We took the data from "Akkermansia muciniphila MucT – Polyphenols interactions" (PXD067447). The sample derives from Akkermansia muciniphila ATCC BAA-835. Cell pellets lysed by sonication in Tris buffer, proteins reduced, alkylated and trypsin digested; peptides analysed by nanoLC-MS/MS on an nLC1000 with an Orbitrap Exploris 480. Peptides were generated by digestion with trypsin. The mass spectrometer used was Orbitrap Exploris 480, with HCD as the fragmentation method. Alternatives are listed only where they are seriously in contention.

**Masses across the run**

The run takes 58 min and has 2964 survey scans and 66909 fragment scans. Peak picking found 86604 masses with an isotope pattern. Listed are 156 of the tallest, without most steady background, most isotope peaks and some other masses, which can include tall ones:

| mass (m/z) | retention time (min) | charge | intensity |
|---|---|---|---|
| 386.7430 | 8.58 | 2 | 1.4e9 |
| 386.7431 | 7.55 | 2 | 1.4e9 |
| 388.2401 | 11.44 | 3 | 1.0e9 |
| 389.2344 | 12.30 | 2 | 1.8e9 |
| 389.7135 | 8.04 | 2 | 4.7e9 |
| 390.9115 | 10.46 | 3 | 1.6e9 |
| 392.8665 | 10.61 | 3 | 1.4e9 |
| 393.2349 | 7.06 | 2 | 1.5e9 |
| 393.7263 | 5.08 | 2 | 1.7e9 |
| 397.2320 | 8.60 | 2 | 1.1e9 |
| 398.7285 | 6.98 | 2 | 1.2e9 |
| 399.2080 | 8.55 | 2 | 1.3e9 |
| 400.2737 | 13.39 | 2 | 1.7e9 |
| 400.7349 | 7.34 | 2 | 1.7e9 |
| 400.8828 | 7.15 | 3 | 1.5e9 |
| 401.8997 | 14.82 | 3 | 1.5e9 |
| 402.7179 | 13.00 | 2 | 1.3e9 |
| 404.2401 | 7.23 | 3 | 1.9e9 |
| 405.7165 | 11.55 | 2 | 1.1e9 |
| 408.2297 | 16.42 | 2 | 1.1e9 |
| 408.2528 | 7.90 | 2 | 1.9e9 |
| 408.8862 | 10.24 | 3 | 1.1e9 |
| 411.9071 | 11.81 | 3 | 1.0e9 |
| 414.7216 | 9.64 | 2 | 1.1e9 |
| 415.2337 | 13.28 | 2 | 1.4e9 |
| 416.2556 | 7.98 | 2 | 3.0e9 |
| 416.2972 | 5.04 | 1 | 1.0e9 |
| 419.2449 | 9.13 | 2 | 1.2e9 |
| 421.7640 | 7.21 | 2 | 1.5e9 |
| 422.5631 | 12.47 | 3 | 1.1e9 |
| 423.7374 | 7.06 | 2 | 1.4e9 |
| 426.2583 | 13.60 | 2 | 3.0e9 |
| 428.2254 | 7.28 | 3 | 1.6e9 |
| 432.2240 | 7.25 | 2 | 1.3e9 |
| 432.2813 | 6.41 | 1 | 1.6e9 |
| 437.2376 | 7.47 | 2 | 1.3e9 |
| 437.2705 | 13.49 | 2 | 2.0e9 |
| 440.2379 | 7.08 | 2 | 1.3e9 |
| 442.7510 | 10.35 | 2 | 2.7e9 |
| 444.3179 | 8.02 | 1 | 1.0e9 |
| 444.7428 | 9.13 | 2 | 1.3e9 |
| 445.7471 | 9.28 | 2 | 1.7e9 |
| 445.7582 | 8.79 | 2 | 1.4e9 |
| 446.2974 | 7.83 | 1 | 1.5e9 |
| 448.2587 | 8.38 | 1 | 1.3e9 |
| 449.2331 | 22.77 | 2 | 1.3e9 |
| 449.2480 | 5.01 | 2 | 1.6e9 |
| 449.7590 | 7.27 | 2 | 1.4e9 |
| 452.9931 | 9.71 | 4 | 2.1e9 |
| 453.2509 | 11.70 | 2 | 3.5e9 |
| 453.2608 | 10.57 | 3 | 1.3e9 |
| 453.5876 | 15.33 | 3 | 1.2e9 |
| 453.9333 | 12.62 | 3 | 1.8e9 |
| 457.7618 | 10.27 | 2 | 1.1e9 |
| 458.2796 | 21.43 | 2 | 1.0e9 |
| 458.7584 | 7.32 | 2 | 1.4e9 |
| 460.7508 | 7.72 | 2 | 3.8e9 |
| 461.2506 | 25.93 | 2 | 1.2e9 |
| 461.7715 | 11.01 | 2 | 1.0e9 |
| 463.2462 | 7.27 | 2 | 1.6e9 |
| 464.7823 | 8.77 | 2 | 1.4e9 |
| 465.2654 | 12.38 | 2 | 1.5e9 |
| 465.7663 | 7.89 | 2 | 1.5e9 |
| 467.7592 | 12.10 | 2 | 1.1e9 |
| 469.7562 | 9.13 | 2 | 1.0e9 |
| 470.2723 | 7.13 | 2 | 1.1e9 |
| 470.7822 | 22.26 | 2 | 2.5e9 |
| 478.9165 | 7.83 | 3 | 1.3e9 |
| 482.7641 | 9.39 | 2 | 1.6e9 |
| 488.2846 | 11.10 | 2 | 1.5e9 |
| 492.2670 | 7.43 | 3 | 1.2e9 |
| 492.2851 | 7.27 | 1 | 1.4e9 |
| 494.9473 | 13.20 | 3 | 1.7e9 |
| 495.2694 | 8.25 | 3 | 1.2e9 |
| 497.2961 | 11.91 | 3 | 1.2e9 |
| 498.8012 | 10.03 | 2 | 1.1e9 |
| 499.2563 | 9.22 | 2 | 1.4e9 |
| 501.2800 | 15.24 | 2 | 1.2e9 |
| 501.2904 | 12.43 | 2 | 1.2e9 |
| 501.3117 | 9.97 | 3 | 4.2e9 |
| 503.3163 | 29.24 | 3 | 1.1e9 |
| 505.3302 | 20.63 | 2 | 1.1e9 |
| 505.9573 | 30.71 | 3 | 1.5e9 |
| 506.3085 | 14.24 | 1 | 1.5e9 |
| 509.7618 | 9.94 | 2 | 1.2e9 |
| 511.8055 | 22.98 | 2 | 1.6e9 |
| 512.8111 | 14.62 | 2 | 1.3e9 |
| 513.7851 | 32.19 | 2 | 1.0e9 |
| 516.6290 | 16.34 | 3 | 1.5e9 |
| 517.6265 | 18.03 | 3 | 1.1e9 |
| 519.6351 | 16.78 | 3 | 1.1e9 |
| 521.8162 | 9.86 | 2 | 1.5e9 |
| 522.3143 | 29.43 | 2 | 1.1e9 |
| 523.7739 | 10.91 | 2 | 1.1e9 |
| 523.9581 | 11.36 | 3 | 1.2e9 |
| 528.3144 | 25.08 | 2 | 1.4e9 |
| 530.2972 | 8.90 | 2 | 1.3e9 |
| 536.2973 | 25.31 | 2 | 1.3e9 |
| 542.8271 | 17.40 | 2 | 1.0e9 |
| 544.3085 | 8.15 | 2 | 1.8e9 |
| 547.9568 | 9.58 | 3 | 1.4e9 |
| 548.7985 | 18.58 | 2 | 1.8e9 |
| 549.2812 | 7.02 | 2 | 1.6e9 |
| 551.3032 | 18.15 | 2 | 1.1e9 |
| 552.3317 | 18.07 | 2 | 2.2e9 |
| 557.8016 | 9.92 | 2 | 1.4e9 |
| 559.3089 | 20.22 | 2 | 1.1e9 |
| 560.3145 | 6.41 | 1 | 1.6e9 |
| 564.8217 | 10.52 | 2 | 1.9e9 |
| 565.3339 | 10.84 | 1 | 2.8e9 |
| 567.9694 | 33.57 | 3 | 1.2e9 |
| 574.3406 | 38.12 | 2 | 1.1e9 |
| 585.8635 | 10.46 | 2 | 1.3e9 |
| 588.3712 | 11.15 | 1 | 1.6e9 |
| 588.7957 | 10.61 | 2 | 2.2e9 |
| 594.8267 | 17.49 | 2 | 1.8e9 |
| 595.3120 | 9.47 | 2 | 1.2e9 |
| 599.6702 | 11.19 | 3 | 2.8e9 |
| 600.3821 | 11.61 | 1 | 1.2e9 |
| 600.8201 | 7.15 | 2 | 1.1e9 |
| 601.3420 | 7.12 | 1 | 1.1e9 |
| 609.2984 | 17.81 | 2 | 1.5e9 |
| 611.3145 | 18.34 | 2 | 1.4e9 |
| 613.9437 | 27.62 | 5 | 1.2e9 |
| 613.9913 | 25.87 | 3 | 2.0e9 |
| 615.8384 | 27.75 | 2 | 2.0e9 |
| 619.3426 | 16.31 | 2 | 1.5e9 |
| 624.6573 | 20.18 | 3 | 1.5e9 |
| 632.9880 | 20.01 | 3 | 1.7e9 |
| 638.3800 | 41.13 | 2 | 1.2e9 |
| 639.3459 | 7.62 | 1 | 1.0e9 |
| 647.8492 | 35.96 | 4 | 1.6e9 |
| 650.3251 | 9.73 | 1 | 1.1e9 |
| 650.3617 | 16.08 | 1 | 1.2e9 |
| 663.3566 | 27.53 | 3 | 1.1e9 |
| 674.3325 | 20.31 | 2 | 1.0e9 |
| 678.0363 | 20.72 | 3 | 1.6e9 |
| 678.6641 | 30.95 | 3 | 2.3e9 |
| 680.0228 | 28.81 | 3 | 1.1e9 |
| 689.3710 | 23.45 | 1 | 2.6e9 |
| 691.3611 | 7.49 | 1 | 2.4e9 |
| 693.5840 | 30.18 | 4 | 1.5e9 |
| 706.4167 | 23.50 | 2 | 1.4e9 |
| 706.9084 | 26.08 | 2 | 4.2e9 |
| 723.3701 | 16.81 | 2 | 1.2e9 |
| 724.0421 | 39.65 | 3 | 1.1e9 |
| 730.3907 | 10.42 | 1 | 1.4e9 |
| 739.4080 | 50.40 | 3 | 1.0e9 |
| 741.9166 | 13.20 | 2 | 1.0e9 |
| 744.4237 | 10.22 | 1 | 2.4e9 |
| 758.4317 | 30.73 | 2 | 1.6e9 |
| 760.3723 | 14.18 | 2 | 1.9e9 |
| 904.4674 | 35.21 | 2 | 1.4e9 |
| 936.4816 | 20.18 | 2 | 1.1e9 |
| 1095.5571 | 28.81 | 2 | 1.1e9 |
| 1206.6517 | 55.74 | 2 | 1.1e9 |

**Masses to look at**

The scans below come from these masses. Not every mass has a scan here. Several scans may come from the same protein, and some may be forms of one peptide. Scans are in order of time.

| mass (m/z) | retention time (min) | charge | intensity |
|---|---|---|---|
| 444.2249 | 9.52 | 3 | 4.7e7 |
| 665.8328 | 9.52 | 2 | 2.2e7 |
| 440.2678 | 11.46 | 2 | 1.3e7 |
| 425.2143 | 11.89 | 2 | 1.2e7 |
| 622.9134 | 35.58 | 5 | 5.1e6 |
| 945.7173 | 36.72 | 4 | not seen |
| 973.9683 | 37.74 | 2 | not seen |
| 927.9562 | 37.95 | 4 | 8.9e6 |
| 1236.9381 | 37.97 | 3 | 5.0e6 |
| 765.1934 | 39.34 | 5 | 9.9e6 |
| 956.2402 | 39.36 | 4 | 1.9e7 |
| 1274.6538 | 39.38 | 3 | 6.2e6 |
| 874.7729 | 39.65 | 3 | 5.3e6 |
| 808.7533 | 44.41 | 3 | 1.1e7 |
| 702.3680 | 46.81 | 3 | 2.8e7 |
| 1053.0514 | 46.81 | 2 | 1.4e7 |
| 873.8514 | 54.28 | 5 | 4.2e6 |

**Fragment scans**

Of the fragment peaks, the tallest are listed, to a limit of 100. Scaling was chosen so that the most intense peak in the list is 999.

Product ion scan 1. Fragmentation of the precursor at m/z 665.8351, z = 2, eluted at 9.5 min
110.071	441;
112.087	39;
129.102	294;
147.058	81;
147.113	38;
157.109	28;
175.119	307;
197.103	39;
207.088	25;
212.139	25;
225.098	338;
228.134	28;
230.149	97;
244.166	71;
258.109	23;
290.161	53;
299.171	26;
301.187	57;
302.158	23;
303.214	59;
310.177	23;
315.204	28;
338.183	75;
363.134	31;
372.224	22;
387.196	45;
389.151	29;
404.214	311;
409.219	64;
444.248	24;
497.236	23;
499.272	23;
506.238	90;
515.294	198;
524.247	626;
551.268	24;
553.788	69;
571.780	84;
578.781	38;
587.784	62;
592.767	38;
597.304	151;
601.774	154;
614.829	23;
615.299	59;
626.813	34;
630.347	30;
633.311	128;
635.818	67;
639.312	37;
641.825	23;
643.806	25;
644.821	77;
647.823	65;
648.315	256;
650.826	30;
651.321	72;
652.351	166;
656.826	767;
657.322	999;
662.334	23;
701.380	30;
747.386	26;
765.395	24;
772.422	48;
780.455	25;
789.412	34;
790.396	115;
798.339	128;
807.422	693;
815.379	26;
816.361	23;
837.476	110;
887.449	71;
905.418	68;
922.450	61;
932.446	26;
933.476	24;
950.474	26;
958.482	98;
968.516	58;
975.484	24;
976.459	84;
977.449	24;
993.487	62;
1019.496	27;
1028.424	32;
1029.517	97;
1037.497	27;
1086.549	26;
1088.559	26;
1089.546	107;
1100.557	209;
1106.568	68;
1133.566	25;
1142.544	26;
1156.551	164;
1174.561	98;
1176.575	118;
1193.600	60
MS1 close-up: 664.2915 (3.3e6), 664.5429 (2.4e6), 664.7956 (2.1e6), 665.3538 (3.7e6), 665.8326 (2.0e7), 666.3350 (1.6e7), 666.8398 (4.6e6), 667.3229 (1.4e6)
Best candidate: HSLADGAYGQRR (high)
Labelled peaks:
- immonium H, 110.071
- immonium R-NH3, 112.087
- y1-H2O, 157.109
- y1, 175.119
- a2, 197.103
- b2-H2O, 207.088
- b2, 225.098
- b3, 338.183
- y7^2+, 404.214
- b4, 409.219
- y4-NH3, 499.272
- b5-H2O, 506.238
- b5, 524.247
- y10^2+, 553.788
- b11^2+, 578.781
- y11^2+, 597.304
- prec-H2O^2+, 656.826
- prec-NH3^2+, 657.322
- y5-NH3, 662.334
- y7-NH3, 790.396
- y7, 807.422
- y8-NH3, 905.418
- y8, 922.450
- y9-H2O, 975.484
- y9-NH3, 976.459
- y9, 993.487
- y10-H2O, 1088.559
- y10-NH3, 1089.546
- y10, 1106.568
- b11, 1156.551
- y11-NH3, 1176.575
- y11, 1193.600

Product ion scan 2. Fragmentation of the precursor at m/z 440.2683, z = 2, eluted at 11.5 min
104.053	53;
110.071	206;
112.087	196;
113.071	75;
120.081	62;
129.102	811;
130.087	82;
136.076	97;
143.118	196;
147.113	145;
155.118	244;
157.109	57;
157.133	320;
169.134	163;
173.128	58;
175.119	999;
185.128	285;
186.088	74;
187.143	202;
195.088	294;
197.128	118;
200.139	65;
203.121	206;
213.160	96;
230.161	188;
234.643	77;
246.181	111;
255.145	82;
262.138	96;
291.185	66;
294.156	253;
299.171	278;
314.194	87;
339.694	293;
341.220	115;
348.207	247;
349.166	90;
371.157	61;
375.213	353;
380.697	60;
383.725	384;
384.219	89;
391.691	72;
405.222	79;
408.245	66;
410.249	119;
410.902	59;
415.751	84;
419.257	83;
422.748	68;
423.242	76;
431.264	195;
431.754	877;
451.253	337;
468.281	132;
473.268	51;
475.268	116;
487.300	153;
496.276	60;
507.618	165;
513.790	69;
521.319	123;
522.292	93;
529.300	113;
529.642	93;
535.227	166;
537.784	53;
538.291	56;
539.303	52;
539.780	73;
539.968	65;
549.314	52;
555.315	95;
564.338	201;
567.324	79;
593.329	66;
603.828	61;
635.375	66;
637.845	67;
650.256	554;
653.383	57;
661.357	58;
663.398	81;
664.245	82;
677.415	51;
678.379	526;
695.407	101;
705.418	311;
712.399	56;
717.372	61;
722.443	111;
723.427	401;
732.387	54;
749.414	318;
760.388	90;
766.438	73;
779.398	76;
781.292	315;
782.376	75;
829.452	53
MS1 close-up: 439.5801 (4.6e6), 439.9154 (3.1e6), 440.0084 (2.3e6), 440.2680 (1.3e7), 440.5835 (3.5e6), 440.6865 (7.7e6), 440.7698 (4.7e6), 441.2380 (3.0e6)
Best candidate: LANLHRR (high)
Labelled peaks:
- immonium H, 110.071
- immonium R-NH3, 112.087
- y1-H2O, 157.109
- a2, 157.133
- y1, 175.119
- b2, 185.128
- AN internal, 186.088
- y4^2+, 291.185
- b3, 299.171
- y2-NH3, 314.194
- y5-NH3^2+, 339.694
- y5^2+, 348.207
- y6-NH3^2+, 375.213
- y6^2+, 383.725
- prec-H2O^2+, 431.264
- prec-NH3^2+, 431.754
- y3-NH3, 451.253
- y3, 468.281
- a5, 521.319
- b5, 549.314
- y4-NH3, 564.338
- a6, 677.415
- y5-NH3, 678.379
- y5, 695.407
- b6, 705.418
- y6-NH3, 749.414
- y6, 766.438

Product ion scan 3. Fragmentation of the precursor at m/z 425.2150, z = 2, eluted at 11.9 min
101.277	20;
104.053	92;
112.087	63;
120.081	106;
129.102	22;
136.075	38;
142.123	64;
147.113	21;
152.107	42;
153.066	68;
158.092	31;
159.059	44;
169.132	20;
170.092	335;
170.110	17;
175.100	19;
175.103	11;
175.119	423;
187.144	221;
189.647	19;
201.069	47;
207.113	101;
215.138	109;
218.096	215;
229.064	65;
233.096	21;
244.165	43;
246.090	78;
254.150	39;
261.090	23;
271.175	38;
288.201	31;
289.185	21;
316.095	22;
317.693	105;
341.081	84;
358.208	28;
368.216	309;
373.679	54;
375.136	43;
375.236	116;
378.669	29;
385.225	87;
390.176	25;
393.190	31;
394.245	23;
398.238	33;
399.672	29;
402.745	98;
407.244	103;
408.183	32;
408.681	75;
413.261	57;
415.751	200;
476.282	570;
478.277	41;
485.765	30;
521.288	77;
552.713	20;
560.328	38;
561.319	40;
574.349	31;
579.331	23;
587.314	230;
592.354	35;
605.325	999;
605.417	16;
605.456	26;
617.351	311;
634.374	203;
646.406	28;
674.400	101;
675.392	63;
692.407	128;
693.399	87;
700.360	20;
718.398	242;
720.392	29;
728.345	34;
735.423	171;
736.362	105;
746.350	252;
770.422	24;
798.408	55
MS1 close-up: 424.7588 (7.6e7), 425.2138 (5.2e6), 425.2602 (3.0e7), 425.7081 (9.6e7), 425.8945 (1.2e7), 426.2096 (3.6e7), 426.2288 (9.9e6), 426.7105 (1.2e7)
Best candidate: no reliable match
Some peaks fit a peptide that may have been co-isolated: NMETSIR (2+, m/z 425.71): y1 175.119, b2 246.090, y2 288.201, b3 375.136, y3 375.236, y4 476.282, y5 605.325, y6 736.362

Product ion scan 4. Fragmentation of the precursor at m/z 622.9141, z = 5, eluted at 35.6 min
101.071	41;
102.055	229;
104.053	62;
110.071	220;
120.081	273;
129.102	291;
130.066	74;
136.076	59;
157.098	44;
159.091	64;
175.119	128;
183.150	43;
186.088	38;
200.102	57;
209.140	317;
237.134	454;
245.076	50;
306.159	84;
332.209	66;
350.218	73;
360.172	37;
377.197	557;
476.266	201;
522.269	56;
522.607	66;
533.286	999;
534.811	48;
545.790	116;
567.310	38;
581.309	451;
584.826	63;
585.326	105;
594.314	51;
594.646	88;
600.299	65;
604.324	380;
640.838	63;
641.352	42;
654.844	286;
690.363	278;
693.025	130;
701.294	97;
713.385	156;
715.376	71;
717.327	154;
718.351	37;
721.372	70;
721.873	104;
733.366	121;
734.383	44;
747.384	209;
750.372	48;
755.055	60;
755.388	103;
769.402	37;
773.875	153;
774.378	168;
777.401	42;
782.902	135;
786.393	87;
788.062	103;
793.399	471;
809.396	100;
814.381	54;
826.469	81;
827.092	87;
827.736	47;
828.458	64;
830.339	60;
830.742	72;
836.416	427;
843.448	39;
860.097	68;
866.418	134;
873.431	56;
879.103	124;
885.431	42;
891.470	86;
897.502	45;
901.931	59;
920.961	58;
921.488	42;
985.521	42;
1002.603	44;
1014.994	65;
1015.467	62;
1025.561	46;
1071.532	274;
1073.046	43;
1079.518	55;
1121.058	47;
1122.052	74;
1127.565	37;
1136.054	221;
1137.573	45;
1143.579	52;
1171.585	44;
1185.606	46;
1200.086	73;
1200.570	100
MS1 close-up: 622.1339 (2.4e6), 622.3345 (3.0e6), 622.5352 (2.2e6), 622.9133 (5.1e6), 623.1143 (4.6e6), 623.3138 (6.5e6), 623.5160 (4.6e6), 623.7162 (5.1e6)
Best candidate: HVIGENARVNAFANALARGDWDEAGVAMR (high)
Labelled peaks:
- immonium E, 102.055
- immonium M, 104.053
- immonium H, 110.071
- immonium F, 120.081
- GV-CO internal, 129.102
- GV internal, 157.098
- immonium W, 159.091
- y1, 175.119
- NA internal, 186.088
- a2, 209.140
- b2, 237.134
- DE internal, 245.076
- y2, 306.159
- b3-H2O, 332.209
- b3, 350.218
- y3-NH3, 360.172
- y3, 377.197
- y4, 476.266
- b15^3+, 522.269
- b15^3+ M+1, 522.607
- y5, 533.286
- b10^2+, 545.790
- b11^2+, 581.309
- y6, 604.324
- b12^2+, 654.844
- b13^2+, 690.363
- b20^3+, 693.025
- y13^2+, 717.327
- y7, 733.366
- b14^2+, 747.384
- b21^3+, 755.055
- b21^3+ M+1, 755.388
- y14^2+, 773.875
- y14^2+ M+1, 774.378
- b15^2+, 782.902
- b22^3+, 793.399
- y15^2+, 809.396
- b23^3+, 836.416
- b24^3+, 860.097
- y16^2+, 866.418
- b25^3+, 879.103
- y17^2+, 901.931

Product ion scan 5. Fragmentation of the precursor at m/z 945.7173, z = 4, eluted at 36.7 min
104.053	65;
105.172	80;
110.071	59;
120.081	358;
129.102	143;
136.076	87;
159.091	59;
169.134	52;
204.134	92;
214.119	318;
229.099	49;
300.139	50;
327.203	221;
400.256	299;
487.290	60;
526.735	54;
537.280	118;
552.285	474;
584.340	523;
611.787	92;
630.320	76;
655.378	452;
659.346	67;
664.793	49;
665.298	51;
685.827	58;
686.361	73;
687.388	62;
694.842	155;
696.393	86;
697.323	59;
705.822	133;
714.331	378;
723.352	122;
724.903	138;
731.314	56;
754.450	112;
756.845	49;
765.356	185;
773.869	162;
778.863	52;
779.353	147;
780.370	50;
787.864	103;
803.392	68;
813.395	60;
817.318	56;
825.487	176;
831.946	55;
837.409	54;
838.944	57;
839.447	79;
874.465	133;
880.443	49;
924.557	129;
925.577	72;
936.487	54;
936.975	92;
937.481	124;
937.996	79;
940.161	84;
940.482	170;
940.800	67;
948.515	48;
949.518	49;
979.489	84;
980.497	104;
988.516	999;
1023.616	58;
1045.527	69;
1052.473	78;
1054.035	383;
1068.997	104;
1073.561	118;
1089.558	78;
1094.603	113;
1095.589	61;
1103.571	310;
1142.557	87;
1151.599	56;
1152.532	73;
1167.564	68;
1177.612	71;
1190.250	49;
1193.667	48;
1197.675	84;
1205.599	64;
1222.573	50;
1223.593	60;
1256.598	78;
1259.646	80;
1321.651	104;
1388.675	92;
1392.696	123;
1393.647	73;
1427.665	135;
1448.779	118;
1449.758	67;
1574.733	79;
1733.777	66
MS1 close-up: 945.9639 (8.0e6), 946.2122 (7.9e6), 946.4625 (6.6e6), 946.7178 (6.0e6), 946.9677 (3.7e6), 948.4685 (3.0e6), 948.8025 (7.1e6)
Best candidate: VNLIGEHTDYNNGFVMPMALDNHC(pam)VVAVAPSPVGK (fairly high)
Labelled peaks:
- immonium M, 104.053
- immonium H, 110.071
- immonium F, 120.081
- y1-H2O, 129.102
- immonium Y, 136.076
- y2, 204.134
- b2, 214.119
- MP internal, 229.099
- PMA internal, 300.139
- b3, 327.203
- y4, 400.256
- y5, 487.290
- y6, 584.340
- y7, 655.378
- y19^3+, 659.346
- b12^2+, 685.827
- b13-NH3^2+, 705.822
- b13^2+, 714.331
- y14^2+, 724.903
- y8, 754.450
- b14-H2O^2+, 778.863
- b14-NH3^2+, 779.353
- b14^2+, 787.864
- y9, 825.487
- b15^2+, 837.409
- y16^2+, 838.944
- y16^2+ M+1, 839.447
- y17^2+, 874.465
- y10, 924.557
- b9, 979.489
- b9 M+1, 980.497
- y19^2+, 988.516
- y11, 1023.616
- y20-NH3^2+, 1045.527
- b19^2+, 1052.473
- y20^2+, 1054.035
- y21^2+, 1103.571
- b10, 1142.557
- y12, 1197.675
- y23^2+, 1205.599
- b11, 1256.598
- y26-NH3^2+, 1392.696
- b13, 1427.665
- y14, 1448.779
- b14, 1574.733

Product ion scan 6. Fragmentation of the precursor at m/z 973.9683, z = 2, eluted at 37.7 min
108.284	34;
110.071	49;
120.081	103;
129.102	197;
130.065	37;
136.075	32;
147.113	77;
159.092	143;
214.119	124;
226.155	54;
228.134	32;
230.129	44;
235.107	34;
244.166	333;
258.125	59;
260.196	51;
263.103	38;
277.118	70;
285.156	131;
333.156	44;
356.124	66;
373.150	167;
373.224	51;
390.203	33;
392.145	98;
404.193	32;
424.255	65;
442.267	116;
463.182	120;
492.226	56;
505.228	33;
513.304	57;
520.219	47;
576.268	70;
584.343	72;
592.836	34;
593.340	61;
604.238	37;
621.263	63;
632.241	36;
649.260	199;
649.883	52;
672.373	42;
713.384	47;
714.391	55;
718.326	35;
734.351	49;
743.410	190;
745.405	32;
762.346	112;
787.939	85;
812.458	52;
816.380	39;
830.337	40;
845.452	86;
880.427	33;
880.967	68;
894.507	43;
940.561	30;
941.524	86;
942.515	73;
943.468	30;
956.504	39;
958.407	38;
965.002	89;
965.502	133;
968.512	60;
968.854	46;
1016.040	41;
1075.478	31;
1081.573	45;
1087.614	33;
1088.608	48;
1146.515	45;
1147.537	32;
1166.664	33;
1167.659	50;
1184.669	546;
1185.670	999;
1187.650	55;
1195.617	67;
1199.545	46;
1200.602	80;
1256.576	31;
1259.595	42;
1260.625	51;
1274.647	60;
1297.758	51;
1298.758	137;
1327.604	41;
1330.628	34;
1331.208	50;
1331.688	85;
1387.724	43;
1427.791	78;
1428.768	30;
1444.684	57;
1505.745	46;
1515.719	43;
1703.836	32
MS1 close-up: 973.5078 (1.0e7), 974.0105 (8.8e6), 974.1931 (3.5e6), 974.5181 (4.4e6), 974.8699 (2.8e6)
Best candidate: VNAFANALARGDWDEAGVA (fairly high)
Labelled peaks:
- immonium F, 120.081
- immonium W, 159.092
- b2, 214.119
- y3-H2O, 228.134
- b3, 285.156
- y10, 1075.478
- y11, 1146.515
- b12, 1200.602
- y12, 1259.595
- y13, 1330.628
- y14, 1444.684
- y15, 1515.719

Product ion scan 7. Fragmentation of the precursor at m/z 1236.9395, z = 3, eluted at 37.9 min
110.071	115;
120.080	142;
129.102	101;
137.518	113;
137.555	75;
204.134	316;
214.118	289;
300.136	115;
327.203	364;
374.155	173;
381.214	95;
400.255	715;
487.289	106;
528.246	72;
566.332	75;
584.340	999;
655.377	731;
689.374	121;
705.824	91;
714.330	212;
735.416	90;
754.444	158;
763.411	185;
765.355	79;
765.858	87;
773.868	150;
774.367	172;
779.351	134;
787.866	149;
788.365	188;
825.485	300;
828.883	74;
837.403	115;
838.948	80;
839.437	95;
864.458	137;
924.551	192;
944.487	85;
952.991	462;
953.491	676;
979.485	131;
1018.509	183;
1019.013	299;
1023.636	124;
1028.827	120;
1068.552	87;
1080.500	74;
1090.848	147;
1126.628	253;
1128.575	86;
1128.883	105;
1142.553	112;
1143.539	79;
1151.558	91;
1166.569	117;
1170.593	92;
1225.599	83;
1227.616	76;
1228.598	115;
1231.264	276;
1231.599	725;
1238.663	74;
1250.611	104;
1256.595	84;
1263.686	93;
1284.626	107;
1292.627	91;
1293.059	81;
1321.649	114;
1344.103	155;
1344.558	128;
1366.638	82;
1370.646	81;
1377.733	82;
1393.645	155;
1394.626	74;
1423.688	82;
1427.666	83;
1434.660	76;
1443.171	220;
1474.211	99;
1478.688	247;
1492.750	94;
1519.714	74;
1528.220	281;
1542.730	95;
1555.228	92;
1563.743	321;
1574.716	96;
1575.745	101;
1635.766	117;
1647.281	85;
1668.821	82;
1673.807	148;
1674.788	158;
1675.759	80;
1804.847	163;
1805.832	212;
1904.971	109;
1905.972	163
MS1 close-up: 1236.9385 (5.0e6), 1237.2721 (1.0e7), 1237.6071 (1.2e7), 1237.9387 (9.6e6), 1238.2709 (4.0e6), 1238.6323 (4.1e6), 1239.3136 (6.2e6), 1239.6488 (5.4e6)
Against scan 5, the neutral mass is about 71.04 Da lighter. The peaks in common include that scan's y4, y5, y6, y7, y8, y9, y10 and y11. Shifted by that mass, divided by the ion's charge: scan 5's y12 to 1126.628, y14 to 1377.733, y14^2+ to 689.374, y17^2+ to 838.948, y19^2+ to 952.991.
Best candidate: VNLIGEHTDYNNGFVMPMALDNHCVVAVAPSPVGK (high)
Labelled peaks:
- immonium H, 110.071
- immonium F, 120.080
- y1-H2O, 129.102
- y2, 204.134
- b2, 214.118
- PMA internal, 300.136
- b3, 327.203
- PSPV internal, 381.214
- y4, 400.255
- y5, 487.289
- PMALD internal, 528.246
- y6-H2O, 566.332
- y6, 584.340
- y7, 655.377
- y14^2+, 689.374
- b13-NH3^2+, 705.824
- b13^2+, 714.330
- a7, 735.416
- y8, 754.444
- b7, 763.411
- b14-NH3^2+, 779.351
- b14^2+, 787.866
- b14^2+ M+1, 788.365
- y9, 825.485
- b15-NH3^2+, 828.883
- b15^2+, 837.403
- y17^2+, 838.948
- b8, 864.458
- y10, 924.551
- y19-NH3^2+, 944.487
- y19^2+, 952.991
- y19^2+ M+1, 953.491
- b9, 979.485
- y20^2+, 1018.509
- y20^2+ M+1, 1019.013
- y11, 1023.636
- y12, 1126.628
- b10, 1142.553
- a11, 1228.598
- prec-NH3^3+, 1231.264
- prec-NH3^3+ M+1, 1231.599
- b11, 1256.595
- y13, 1263.686
- b12, 1370.646
- y14, 1377.733
- b13, 1427.666
- y15, 1492.750
- b14, 1574.716
- b15, 1673.807
- b16, 1804.847
- y19, 1904.971
- y19 M+1, 1905.972

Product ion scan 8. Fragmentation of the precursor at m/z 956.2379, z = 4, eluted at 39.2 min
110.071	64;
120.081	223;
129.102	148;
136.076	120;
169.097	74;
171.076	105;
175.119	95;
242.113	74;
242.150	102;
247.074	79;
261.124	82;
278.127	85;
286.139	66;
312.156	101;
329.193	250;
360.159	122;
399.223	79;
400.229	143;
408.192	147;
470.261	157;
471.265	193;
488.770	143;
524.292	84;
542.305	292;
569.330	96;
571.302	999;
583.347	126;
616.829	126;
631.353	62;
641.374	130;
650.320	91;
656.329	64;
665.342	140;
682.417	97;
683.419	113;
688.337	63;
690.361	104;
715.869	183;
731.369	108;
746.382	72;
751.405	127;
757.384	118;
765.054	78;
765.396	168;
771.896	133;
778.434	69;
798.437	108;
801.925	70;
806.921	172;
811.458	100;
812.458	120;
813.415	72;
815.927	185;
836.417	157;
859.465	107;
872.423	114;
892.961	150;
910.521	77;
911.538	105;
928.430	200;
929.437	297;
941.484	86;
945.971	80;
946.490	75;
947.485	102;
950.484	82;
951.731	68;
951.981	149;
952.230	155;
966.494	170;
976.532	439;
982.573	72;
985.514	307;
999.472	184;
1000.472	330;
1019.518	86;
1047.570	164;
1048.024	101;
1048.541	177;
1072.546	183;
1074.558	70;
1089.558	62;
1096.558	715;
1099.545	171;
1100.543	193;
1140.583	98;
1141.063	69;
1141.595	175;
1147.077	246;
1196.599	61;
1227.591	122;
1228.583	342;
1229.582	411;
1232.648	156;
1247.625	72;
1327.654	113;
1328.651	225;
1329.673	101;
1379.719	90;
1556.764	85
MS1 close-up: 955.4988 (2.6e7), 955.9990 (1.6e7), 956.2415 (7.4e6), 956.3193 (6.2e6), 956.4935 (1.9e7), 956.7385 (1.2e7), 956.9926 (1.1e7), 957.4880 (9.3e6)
Best candidate: MDLVQREISKETVTPYFIEYFGQAPTHVAAAPGR (high)
Labelled peaks:
- immonium H, 110.071
- immonium F, 120.081
- immonium Y, 136.076
- AP internal, 169.097
- y1, 175.119
- b2, 247.074
- PY internal, 261.124
- y3, 329.193
- b3, 360.159
- TVTP internal, 399.223
- y4, 400.229
- PYF internal, 408.192
- y5, 471.265
- y10^2+, 488.770
- y11^2+, 524.292
- y6, 542.305
- y13^2+, 616.829
- y7, 641.374
- PYFIE internal, 650.320
- b11^2+, 665.342
- y14^2+, 690.361
- b12^2+, 715.869
- y20^3+, 731.369
- y21^3+, 765.054
- b13^2+, 765.396
- y15^2+, 771.896
- y8, 778.434
- b14-H2O^2+, 806.921
- b14^2+, 815.927
- y16^2+, 836.417
- b7, 872.423
- y17^2+, 892.961
- y26^3+, 946.490
- prec-H2O^4+, 951.731
- prec-NH3^4+, 951.981
- prec-NH3^4+ M+1, 952.230
- y18^2+, 966.494
- y10, 976.532
- b8, 985.514
- b17^2+, 1019.518
- y11, 1047.570
- y19^2+, 1048.024
- b9, 1072.546
- y20^2+, 1096.558
- b19^2+, 1140.583
- y21^2+, 1147.077
- y22^2+, 1196.599
- y13, 1232.648
- b11, 1329.673
- y14, 1379.719
Probable second peptide in the scan: ALGLDLVEVAGNADPPVCR (2+, m/z 955.00): b3 242.150, y2 278.127, b5 470.261, y5 571.302, b6 583.347, b7 682.417, b8 811.458, b9 910.521, y9 928.430, y10 999.472

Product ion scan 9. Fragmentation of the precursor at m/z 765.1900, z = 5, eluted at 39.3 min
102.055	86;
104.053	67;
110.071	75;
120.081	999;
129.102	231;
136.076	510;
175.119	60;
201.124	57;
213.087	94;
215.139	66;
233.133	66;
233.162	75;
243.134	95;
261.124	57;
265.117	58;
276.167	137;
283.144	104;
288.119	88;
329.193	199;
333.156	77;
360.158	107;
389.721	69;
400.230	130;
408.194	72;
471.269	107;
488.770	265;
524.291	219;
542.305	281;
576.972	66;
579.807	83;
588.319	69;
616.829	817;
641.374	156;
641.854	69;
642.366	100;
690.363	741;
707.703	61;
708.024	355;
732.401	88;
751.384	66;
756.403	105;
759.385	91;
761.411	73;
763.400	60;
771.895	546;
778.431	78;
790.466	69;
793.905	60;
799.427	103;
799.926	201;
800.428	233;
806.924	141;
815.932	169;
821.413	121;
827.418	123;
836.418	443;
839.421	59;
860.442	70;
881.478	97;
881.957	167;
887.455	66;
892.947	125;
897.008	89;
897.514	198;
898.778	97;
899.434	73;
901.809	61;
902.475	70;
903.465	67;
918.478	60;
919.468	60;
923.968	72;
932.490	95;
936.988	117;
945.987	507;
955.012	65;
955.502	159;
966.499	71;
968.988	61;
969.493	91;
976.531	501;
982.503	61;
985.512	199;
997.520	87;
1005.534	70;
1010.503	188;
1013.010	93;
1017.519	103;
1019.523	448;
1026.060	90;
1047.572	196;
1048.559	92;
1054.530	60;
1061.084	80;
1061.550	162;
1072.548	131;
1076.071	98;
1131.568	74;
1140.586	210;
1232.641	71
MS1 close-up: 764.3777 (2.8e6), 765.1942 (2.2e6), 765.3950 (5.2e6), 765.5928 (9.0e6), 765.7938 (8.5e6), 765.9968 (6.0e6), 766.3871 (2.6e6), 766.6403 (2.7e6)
Same neutral mass as scan 8, at another charge and at about the same time. Recurring here: that scan's y11^2+, y13, y13^2+, y14^2+, y15^2+, y16^2+, y17^2+ and y18^2+.
Best candidate: MDLVQREISKETVTPYFIEYFGQAPTHVAAAPGR (high)
Labelled peaks:
- immonium E, 102.055
- immonium M, 104.053
- immonium H, 110.071
- immonium F, 120.081
- immonium Y, 136.076
- y1, 175.119
- IS internal, 201.124
- EI-CO internal, 215.139
- EI internal, 243.134
- PY internal, 261.124
- y3, 329.193
- FGQ internal, 333.156
- b3, 360.158
- y8^2+, 389.721
- y4, 400.230
- PYF internal, 408.194
- y5, 471.269
- y10^2+, 488.770
- y11^2+, 524.291
- y6, 542.305
- y12-NH3^2+, 579.807
- y12^2+, 588.319
- y13^2+, 616.829
- y7, 641.374
- y14^2+, 690.363
- b13-H2O^2+, 756.403
- y8-NH3, 761.411
- y15^2+, 771.895
- y8, 778.431
- b14-H2O^2+, 806.924
- b14^2+, 815.932
- y16-H2O^2+, 827.418
- y16^2+, 836.418
- y17^2+, 892.947
- b16-H2O^2+, 936.988
- b16^2+, 945.987
- y18^2+, 966.499
- y10, 976.531
- b8, 985.512
- b17-H2O^2+, 1010.503
- b17^2+, 1019.523
- y11, 1047.572
- b9-H2O, 1054.530
- b9, 1072.548
- b18^2+, 1076.071
- b19-H2O^2+, 1131.568
- b19^2+, 1140.586
- y13, 1232.641

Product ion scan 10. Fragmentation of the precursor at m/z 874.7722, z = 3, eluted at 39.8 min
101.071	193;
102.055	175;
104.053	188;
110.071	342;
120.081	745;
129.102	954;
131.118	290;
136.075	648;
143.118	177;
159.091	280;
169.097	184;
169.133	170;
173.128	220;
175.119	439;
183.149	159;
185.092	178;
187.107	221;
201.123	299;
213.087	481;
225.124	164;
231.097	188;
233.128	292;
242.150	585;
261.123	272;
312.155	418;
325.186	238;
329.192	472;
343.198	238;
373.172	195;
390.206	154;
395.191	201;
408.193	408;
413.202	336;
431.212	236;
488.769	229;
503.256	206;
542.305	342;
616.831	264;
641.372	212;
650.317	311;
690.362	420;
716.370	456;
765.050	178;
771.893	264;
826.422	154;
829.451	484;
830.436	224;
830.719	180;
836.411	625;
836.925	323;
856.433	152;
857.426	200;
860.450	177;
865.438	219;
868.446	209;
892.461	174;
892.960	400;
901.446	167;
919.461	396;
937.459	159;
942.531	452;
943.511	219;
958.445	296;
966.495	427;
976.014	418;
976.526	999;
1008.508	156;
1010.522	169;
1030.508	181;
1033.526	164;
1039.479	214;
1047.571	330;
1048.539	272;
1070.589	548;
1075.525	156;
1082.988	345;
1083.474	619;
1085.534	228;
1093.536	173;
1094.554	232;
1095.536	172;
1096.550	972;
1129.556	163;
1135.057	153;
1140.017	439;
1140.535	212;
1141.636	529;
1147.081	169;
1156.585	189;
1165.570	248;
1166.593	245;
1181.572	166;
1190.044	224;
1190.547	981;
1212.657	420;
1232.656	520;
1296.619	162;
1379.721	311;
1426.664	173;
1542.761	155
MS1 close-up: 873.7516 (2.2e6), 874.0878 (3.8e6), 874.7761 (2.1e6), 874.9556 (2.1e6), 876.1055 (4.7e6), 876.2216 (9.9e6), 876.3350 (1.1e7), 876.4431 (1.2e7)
Against scan 9, the neutral mass is about 1199.62 Da lighter. The peaks in common include that scan's y11, y13, y13^2+, y14^2+, y15^2+, y16^2+, y17^2+ and y18^2+.
Best candidate: ETVTPYFIEYFGQAPTHVAAAPGR (high)
Labelled peaks:
- immonium Q, 101.071
- a1, 102.055
- immonium H, 110.071
- immonium F, 120.081
- immonium Y, 136.075
- y1, 175.119
- b2-H2O, 213.087
- b2, 231.097
- VAA internal, 242.150
- b3-H2O, 312.155
- y3, 329.192
- PYF internal, 408.193
- b4-H2O, 413.202
- b4, 431.212
- y10^2+, 488.769
- y6, 542.305
- y13^2+, 616.831
- y7, 641.372
- PYFIE internal, 650.317
- y14^2+, 690.362
- y21^3+, 765.050
- y15^2+, 771.893
- y16^2+, 836.411
- y17^2+, 892.960
- y18^2+, 966.495
- y10, 976.526
- y11, 1047.571
- y20^2+, 1096.550
- y21^2+, 1147.081
- y13, 1232.656
- y14, 1379.721
- y15, 1542.761
Probable second peptide in the scan: SVADYAAQLLNVQAER (2+, m/z 874.45): b2 187.107, b4 373.172, y4 503.256, y6 716.370, y7 829.451, y8 942.531, y9 1070.589, y10 1141.636

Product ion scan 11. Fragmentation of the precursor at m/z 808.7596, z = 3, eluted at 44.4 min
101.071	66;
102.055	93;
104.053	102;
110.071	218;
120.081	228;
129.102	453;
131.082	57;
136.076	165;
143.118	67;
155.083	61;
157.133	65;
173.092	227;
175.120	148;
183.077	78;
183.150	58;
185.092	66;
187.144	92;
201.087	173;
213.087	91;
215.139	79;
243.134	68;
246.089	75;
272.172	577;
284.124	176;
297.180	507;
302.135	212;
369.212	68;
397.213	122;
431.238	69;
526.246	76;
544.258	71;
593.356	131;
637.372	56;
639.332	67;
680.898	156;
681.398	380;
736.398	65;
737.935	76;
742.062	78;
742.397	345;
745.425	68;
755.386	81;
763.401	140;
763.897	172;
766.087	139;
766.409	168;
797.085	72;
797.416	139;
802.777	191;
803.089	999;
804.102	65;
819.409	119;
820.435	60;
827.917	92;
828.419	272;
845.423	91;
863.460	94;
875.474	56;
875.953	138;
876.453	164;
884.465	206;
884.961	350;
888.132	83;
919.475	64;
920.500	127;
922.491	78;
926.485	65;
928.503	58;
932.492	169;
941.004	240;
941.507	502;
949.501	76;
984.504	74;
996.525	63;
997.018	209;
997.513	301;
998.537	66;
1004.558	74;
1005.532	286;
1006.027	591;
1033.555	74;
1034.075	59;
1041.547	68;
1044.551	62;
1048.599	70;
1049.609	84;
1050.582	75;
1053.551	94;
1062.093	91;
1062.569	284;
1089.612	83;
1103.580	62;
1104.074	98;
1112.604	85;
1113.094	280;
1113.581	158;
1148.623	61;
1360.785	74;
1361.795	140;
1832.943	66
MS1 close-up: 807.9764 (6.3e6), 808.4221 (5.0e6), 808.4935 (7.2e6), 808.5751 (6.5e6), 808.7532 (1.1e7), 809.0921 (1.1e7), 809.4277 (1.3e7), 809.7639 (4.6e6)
Best candidate: EATLELLESFREQLGDVRYR (fairly high)
Labelled peaks:
- immonium Q, 101.071
- a1, 102.055
- immonium F, 120.081
- immonium Y, 136.076
- a2, 173.092
- y1, 175.120
- b2-H2O, 183.077
- b2, 201.087
- b3-H2O, 284.124
- y4^2+, 297.180
- b3, 302.135
- b4-H2O, 397.213
- y7-NH3^2+, 431.238
- b5-H2O, 526.246
- b5, 544.258
- y4, 593.356
- b6-H2O, 639.332
- y18^3+, 742.062
- y12^2+, 763.401
- y12^2+ M+1, 763.897
- prec-NH3^3+, 803.089
- y13-NH3^2+, 819.409
- y13^2+, 827.917
- y14-NH3^2+, 875.953
- y14-NH3^2+ M+1, 876.453
- y14^2+, 884.465
- y14^2+ M+1, 884.961
- y15-NH3^2+, 932.492
- y15^2+, 941.004
- y15^2+ M+1, 941.507
- y16-H2O^2+, 996.525
- y16-NH3^2+, 997.018
- y16-NH3^2+ M+1, 997.513
- y16^2+, 1005.532
- y16^2+ M+1, 1006.027
- y17-NH3^2+, 1053.551
- y18-H2O^2+, 1103.580
- y18-NH3^2+, 1104.074
- y18^2+, 1112.604

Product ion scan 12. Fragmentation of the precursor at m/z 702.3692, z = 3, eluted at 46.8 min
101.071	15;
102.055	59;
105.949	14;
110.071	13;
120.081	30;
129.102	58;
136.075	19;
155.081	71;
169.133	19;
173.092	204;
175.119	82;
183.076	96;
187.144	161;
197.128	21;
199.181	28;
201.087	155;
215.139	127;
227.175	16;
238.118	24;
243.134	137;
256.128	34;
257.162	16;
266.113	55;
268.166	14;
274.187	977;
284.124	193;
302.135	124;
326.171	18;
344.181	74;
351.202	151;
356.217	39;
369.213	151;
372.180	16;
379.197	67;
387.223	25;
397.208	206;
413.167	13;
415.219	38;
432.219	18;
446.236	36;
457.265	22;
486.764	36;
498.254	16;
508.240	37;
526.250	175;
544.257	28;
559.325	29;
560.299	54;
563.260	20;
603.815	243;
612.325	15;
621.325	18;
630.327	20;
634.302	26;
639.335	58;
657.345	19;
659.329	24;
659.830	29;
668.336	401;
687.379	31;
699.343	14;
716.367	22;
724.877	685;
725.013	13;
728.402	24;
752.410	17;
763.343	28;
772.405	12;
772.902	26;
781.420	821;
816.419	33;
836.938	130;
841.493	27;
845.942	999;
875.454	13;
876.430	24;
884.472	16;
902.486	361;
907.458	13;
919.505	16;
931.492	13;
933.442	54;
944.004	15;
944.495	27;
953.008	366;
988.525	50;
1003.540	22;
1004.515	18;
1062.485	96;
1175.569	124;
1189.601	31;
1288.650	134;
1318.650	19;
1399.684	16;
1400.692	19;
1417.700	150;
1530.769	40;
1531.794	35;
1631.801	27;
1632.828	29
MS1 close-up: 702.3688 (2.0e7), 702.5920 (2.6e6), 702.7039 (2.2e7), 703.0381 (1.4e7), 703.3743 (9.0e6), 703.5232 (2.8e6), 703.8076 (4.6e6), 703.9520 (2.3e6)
Relative to scan 11, the neutral mass is about 319.17 Da lighter. Recurring here: that scan's b2, b3, b5 and y1. Shifted by that mass, divided by the ion's charge: that scan's y4 to 274.187 (y2 here), y12^2+ to 603.815 (y10^2+ here), y13^2+ to 668.336 (y11^2+ here), y14^2+ to 724.877 (y12^2+ here), y15^2+ to 781.420 (y13^2+ here).
Best candidate: EATLELLESFREQLGDVR (high)
Labelled peaks:
- immonium Q, 101.071
- a1, 102.055
- immonium F, 120.081
- a2, 173.092
- y1, 175.119
- b2-H2O, 183.076
- TL-CO internal, 187.144
- TL-H2O internal, 197.128
- LL-CO internal, 199.181
- b2, 201.087
- TL internal, 215.139
- LL internal, 227.175
- LE internal, 243.134
- y2-NH3, 257.162
- y2, 274.187
- b3-H2O, 284.124
- b3, 302.135
- TLE-H2O internal, 326.171
- TLE internal, 344.181
- LEL internal, 356.217
- a4, 387.223
- b4-H2O, 397.208
- b4, 415.219
- y4, 446.236
- TLEL internal, 457.265
- y8^2+, 486.764
- b5-H2O, 526.250
- b5, 544.257
- y5, 559.325
- y9^2+, 560.299
- y10^2+, 603.815
- b6-H2O, 639.335
- b6, 657.345
- y11-H2O^2+, 659.329
- y11-H2O^2+ M+1, 659.830
- y11^2+, 668.336
- y6, 687.379
- y12-NH3^2+, 716.367
- y12^2+, 724.877
- y13-NH3^2+, 772.902
- y13^2+, 781.420
- y7, 816.419
- y14-H2O^2+, 836.938
- y14^2+, 845.942
- y15^2+, 902.486
- b16-H2O^2+, 907.458
- y16-H2O^2+, 944.004
- y16-NH3^2+, 944.495
- y16^2+, 953.008
- y17^2+, 988.525
- y10-NH3, 1189.601
- y11-NH3, 1318.650
Probable second peptide in the scan: KGPIFANLILADEINRAPAKVQSALLEAMQER (5+, m/z 702.19): y3 432.219, y4 563.260, y5 634.302, y6 763.343, b8 841.493

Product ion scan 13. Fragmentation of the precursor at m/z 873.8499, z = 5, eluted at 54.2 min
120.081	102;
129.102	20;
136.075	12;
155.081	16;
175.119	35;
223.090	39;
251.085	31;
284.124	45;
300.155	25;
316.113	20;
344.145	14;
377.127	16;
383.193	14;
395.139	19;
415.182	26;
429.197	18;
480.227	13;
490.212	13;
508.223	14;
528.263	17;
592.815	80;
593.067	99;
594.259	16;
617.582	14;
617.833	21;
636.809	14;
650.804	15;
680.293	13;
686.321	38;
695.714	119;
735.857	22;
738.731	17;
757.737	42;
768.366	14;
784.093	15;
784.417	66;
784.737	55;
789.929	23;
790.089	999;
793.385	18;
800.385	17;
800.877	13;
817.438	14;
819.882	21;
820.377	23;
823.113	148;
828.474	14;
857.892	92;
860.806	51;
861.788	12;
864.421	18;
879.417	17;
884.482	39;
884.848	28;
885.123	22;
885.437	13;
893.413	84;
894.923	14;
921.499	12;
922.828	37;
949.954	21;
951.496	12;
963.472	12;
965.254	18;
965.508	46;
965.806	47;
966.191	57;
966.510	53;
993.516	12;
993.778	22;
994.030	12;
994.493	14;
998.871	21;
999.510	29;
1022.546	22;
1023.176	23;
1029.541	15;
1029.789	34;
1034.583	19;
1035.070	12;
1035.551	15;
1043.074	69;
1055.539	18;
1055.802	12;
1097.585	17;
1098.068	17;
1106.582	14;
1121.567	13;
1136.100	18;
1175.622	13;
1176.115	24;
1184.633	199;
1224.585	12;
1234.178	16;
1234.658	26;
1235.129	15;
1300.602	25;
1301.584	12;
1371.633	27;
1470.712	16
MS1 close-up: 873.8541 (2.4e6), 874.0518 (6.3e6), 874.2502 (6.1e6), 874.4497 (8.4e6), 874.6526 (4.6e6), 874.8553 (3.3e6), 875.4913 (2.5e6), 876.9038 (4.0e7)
Best candidate: FCGSLGDQIHEIAVEDALVPGEPFWSNYVRGVLANLHRR (fairly high)
Labelled peaks:
- immonium F, 120.081
- immonium Y, 136.075
- PG internal, 155.081
- y1, 175.119
- a2, 223.090
- b2, 251.085
- PGE internal, 284.124
- AVE internal, 300.155
- EDA internal, 316.113
- VED internal, 344.145
- b4-H2O, 377.127
- VPGE internal, 383.193
- b4, 395.139
- AVED internal, 415.182
- EDAL internal, 429.197
- a5, 480.227
- b5-H2O, 490.212
- b5, 508.223
- b11^2+, 594.259
- b12^2+, 650.804
- b13^2+, 686.321
- y17^3+, 695.714
- b14^2+, 735.857
- y18^3+, 738.731
- y19^3+, 757.737
- y20^3+, 790.089
- b15^2+, 800.385
- y21^3+, 823.113
- b16^2+, 857.892
- y22^3+, 860.806
- y23^3+, 884.482
- b17^2+, 893.413
- y24^3+, 922.828
- b18^2+, 949.954
- y26^3+, 998.871
- y27^3+, 1022.546
- y17^2+, 1043.074
- y19^2+, 1136.100
- y20-H2O^2+, 1175.622
- y20-NH3^2+, 1176.115
- y20^2+, 1184.633
- y21^2+, 1234.178
- b12, 1300.602
- b13, 1371.633
- b14, 1470.712

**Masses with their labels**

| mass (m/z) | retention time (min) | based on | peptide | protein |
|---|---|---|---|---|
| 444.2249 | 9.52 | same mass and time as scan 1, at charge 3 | HSLADGAYGQRR | Galactokinase (B2UQR6) |
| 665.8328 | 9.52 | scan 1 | HSLADGAYGQRR | Galactokinase (B2UQR6) |
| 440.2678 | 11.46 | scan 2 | LANLHRR | Galactokinase (B2UQR6) |
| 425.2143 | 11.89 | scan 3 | not assigned | - |
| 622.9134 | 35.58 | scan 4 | HVIGENARVNAFANALARGDWDEAGVAMR | Galactokinase (B2UQR6) |
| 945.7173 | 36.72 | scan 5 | VNLIGEHTDYNNGFVMPMALDNHC(pam)VVAVAPSPVGK | Galactokinase (B2UQR6) |
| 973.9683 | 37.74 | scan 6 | VNAFANALARGDWDEAGVA | Galactokinase (B2UQR6) |
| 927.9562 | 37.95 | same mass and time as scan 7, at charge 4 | VNLIGEHTDYNNGFVMPMALDNHCVVAVAPSPVGK | Galactokinase (B2UQR6) |
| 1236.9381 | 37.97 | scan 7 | VNLIGEHTDYNNGFVMPMALDNHCVVAVAPSPVGK | Galactokinase (B2UQR6) |
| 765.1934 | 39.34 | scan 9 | MDLVQREISKETVTPYFIEYFGQAPTHVAAAPGR | Galactokinase (B2UQR6) |
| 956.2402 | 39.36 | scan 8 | MDLVQREISKETVTPYFIEYFGQAPTHVAAAPGR | Galactokinase (B2UQR6) |
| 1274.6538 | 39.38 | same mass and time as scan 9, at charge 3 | MDLVQREISKETVTPYFIEYFGQAPTHVAAAPGR | Galactokinase (B2UQR6) |
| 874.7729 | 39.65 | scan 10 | ETVTPYFIEYFGQAPTHVAAAPGR | Galactokinase (B2UQR6) |
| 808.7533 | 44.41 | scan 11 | EATLELLESFREQLGDVRYR | Galactokinase (B2UQR6) |
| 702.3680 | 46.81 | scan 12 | EATLELLESFREQLGDVR | Galactokinase (B2UQR6) |
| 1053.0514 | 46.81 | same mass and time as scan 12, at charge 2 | EATLELLESFREQLGDVR | Galactokinase (B2UQR6) |
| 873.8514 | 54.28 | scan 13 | FCGSLGDQIHEIAVEDALVPGEPFWSNYVRGVLANLHRR | Galactokinase (B2UQR6) |

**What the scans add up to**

- Scans 1, 2, 4, 5, 6, 7, 8, 9, 10, 11, 12 and 13: 10 peptides of Galactokinase (Amuc_0969, B2UQR6). These scans cover residues 1-69, 72-110, 221-232, 249-268 and 272-300 of its 392 residues.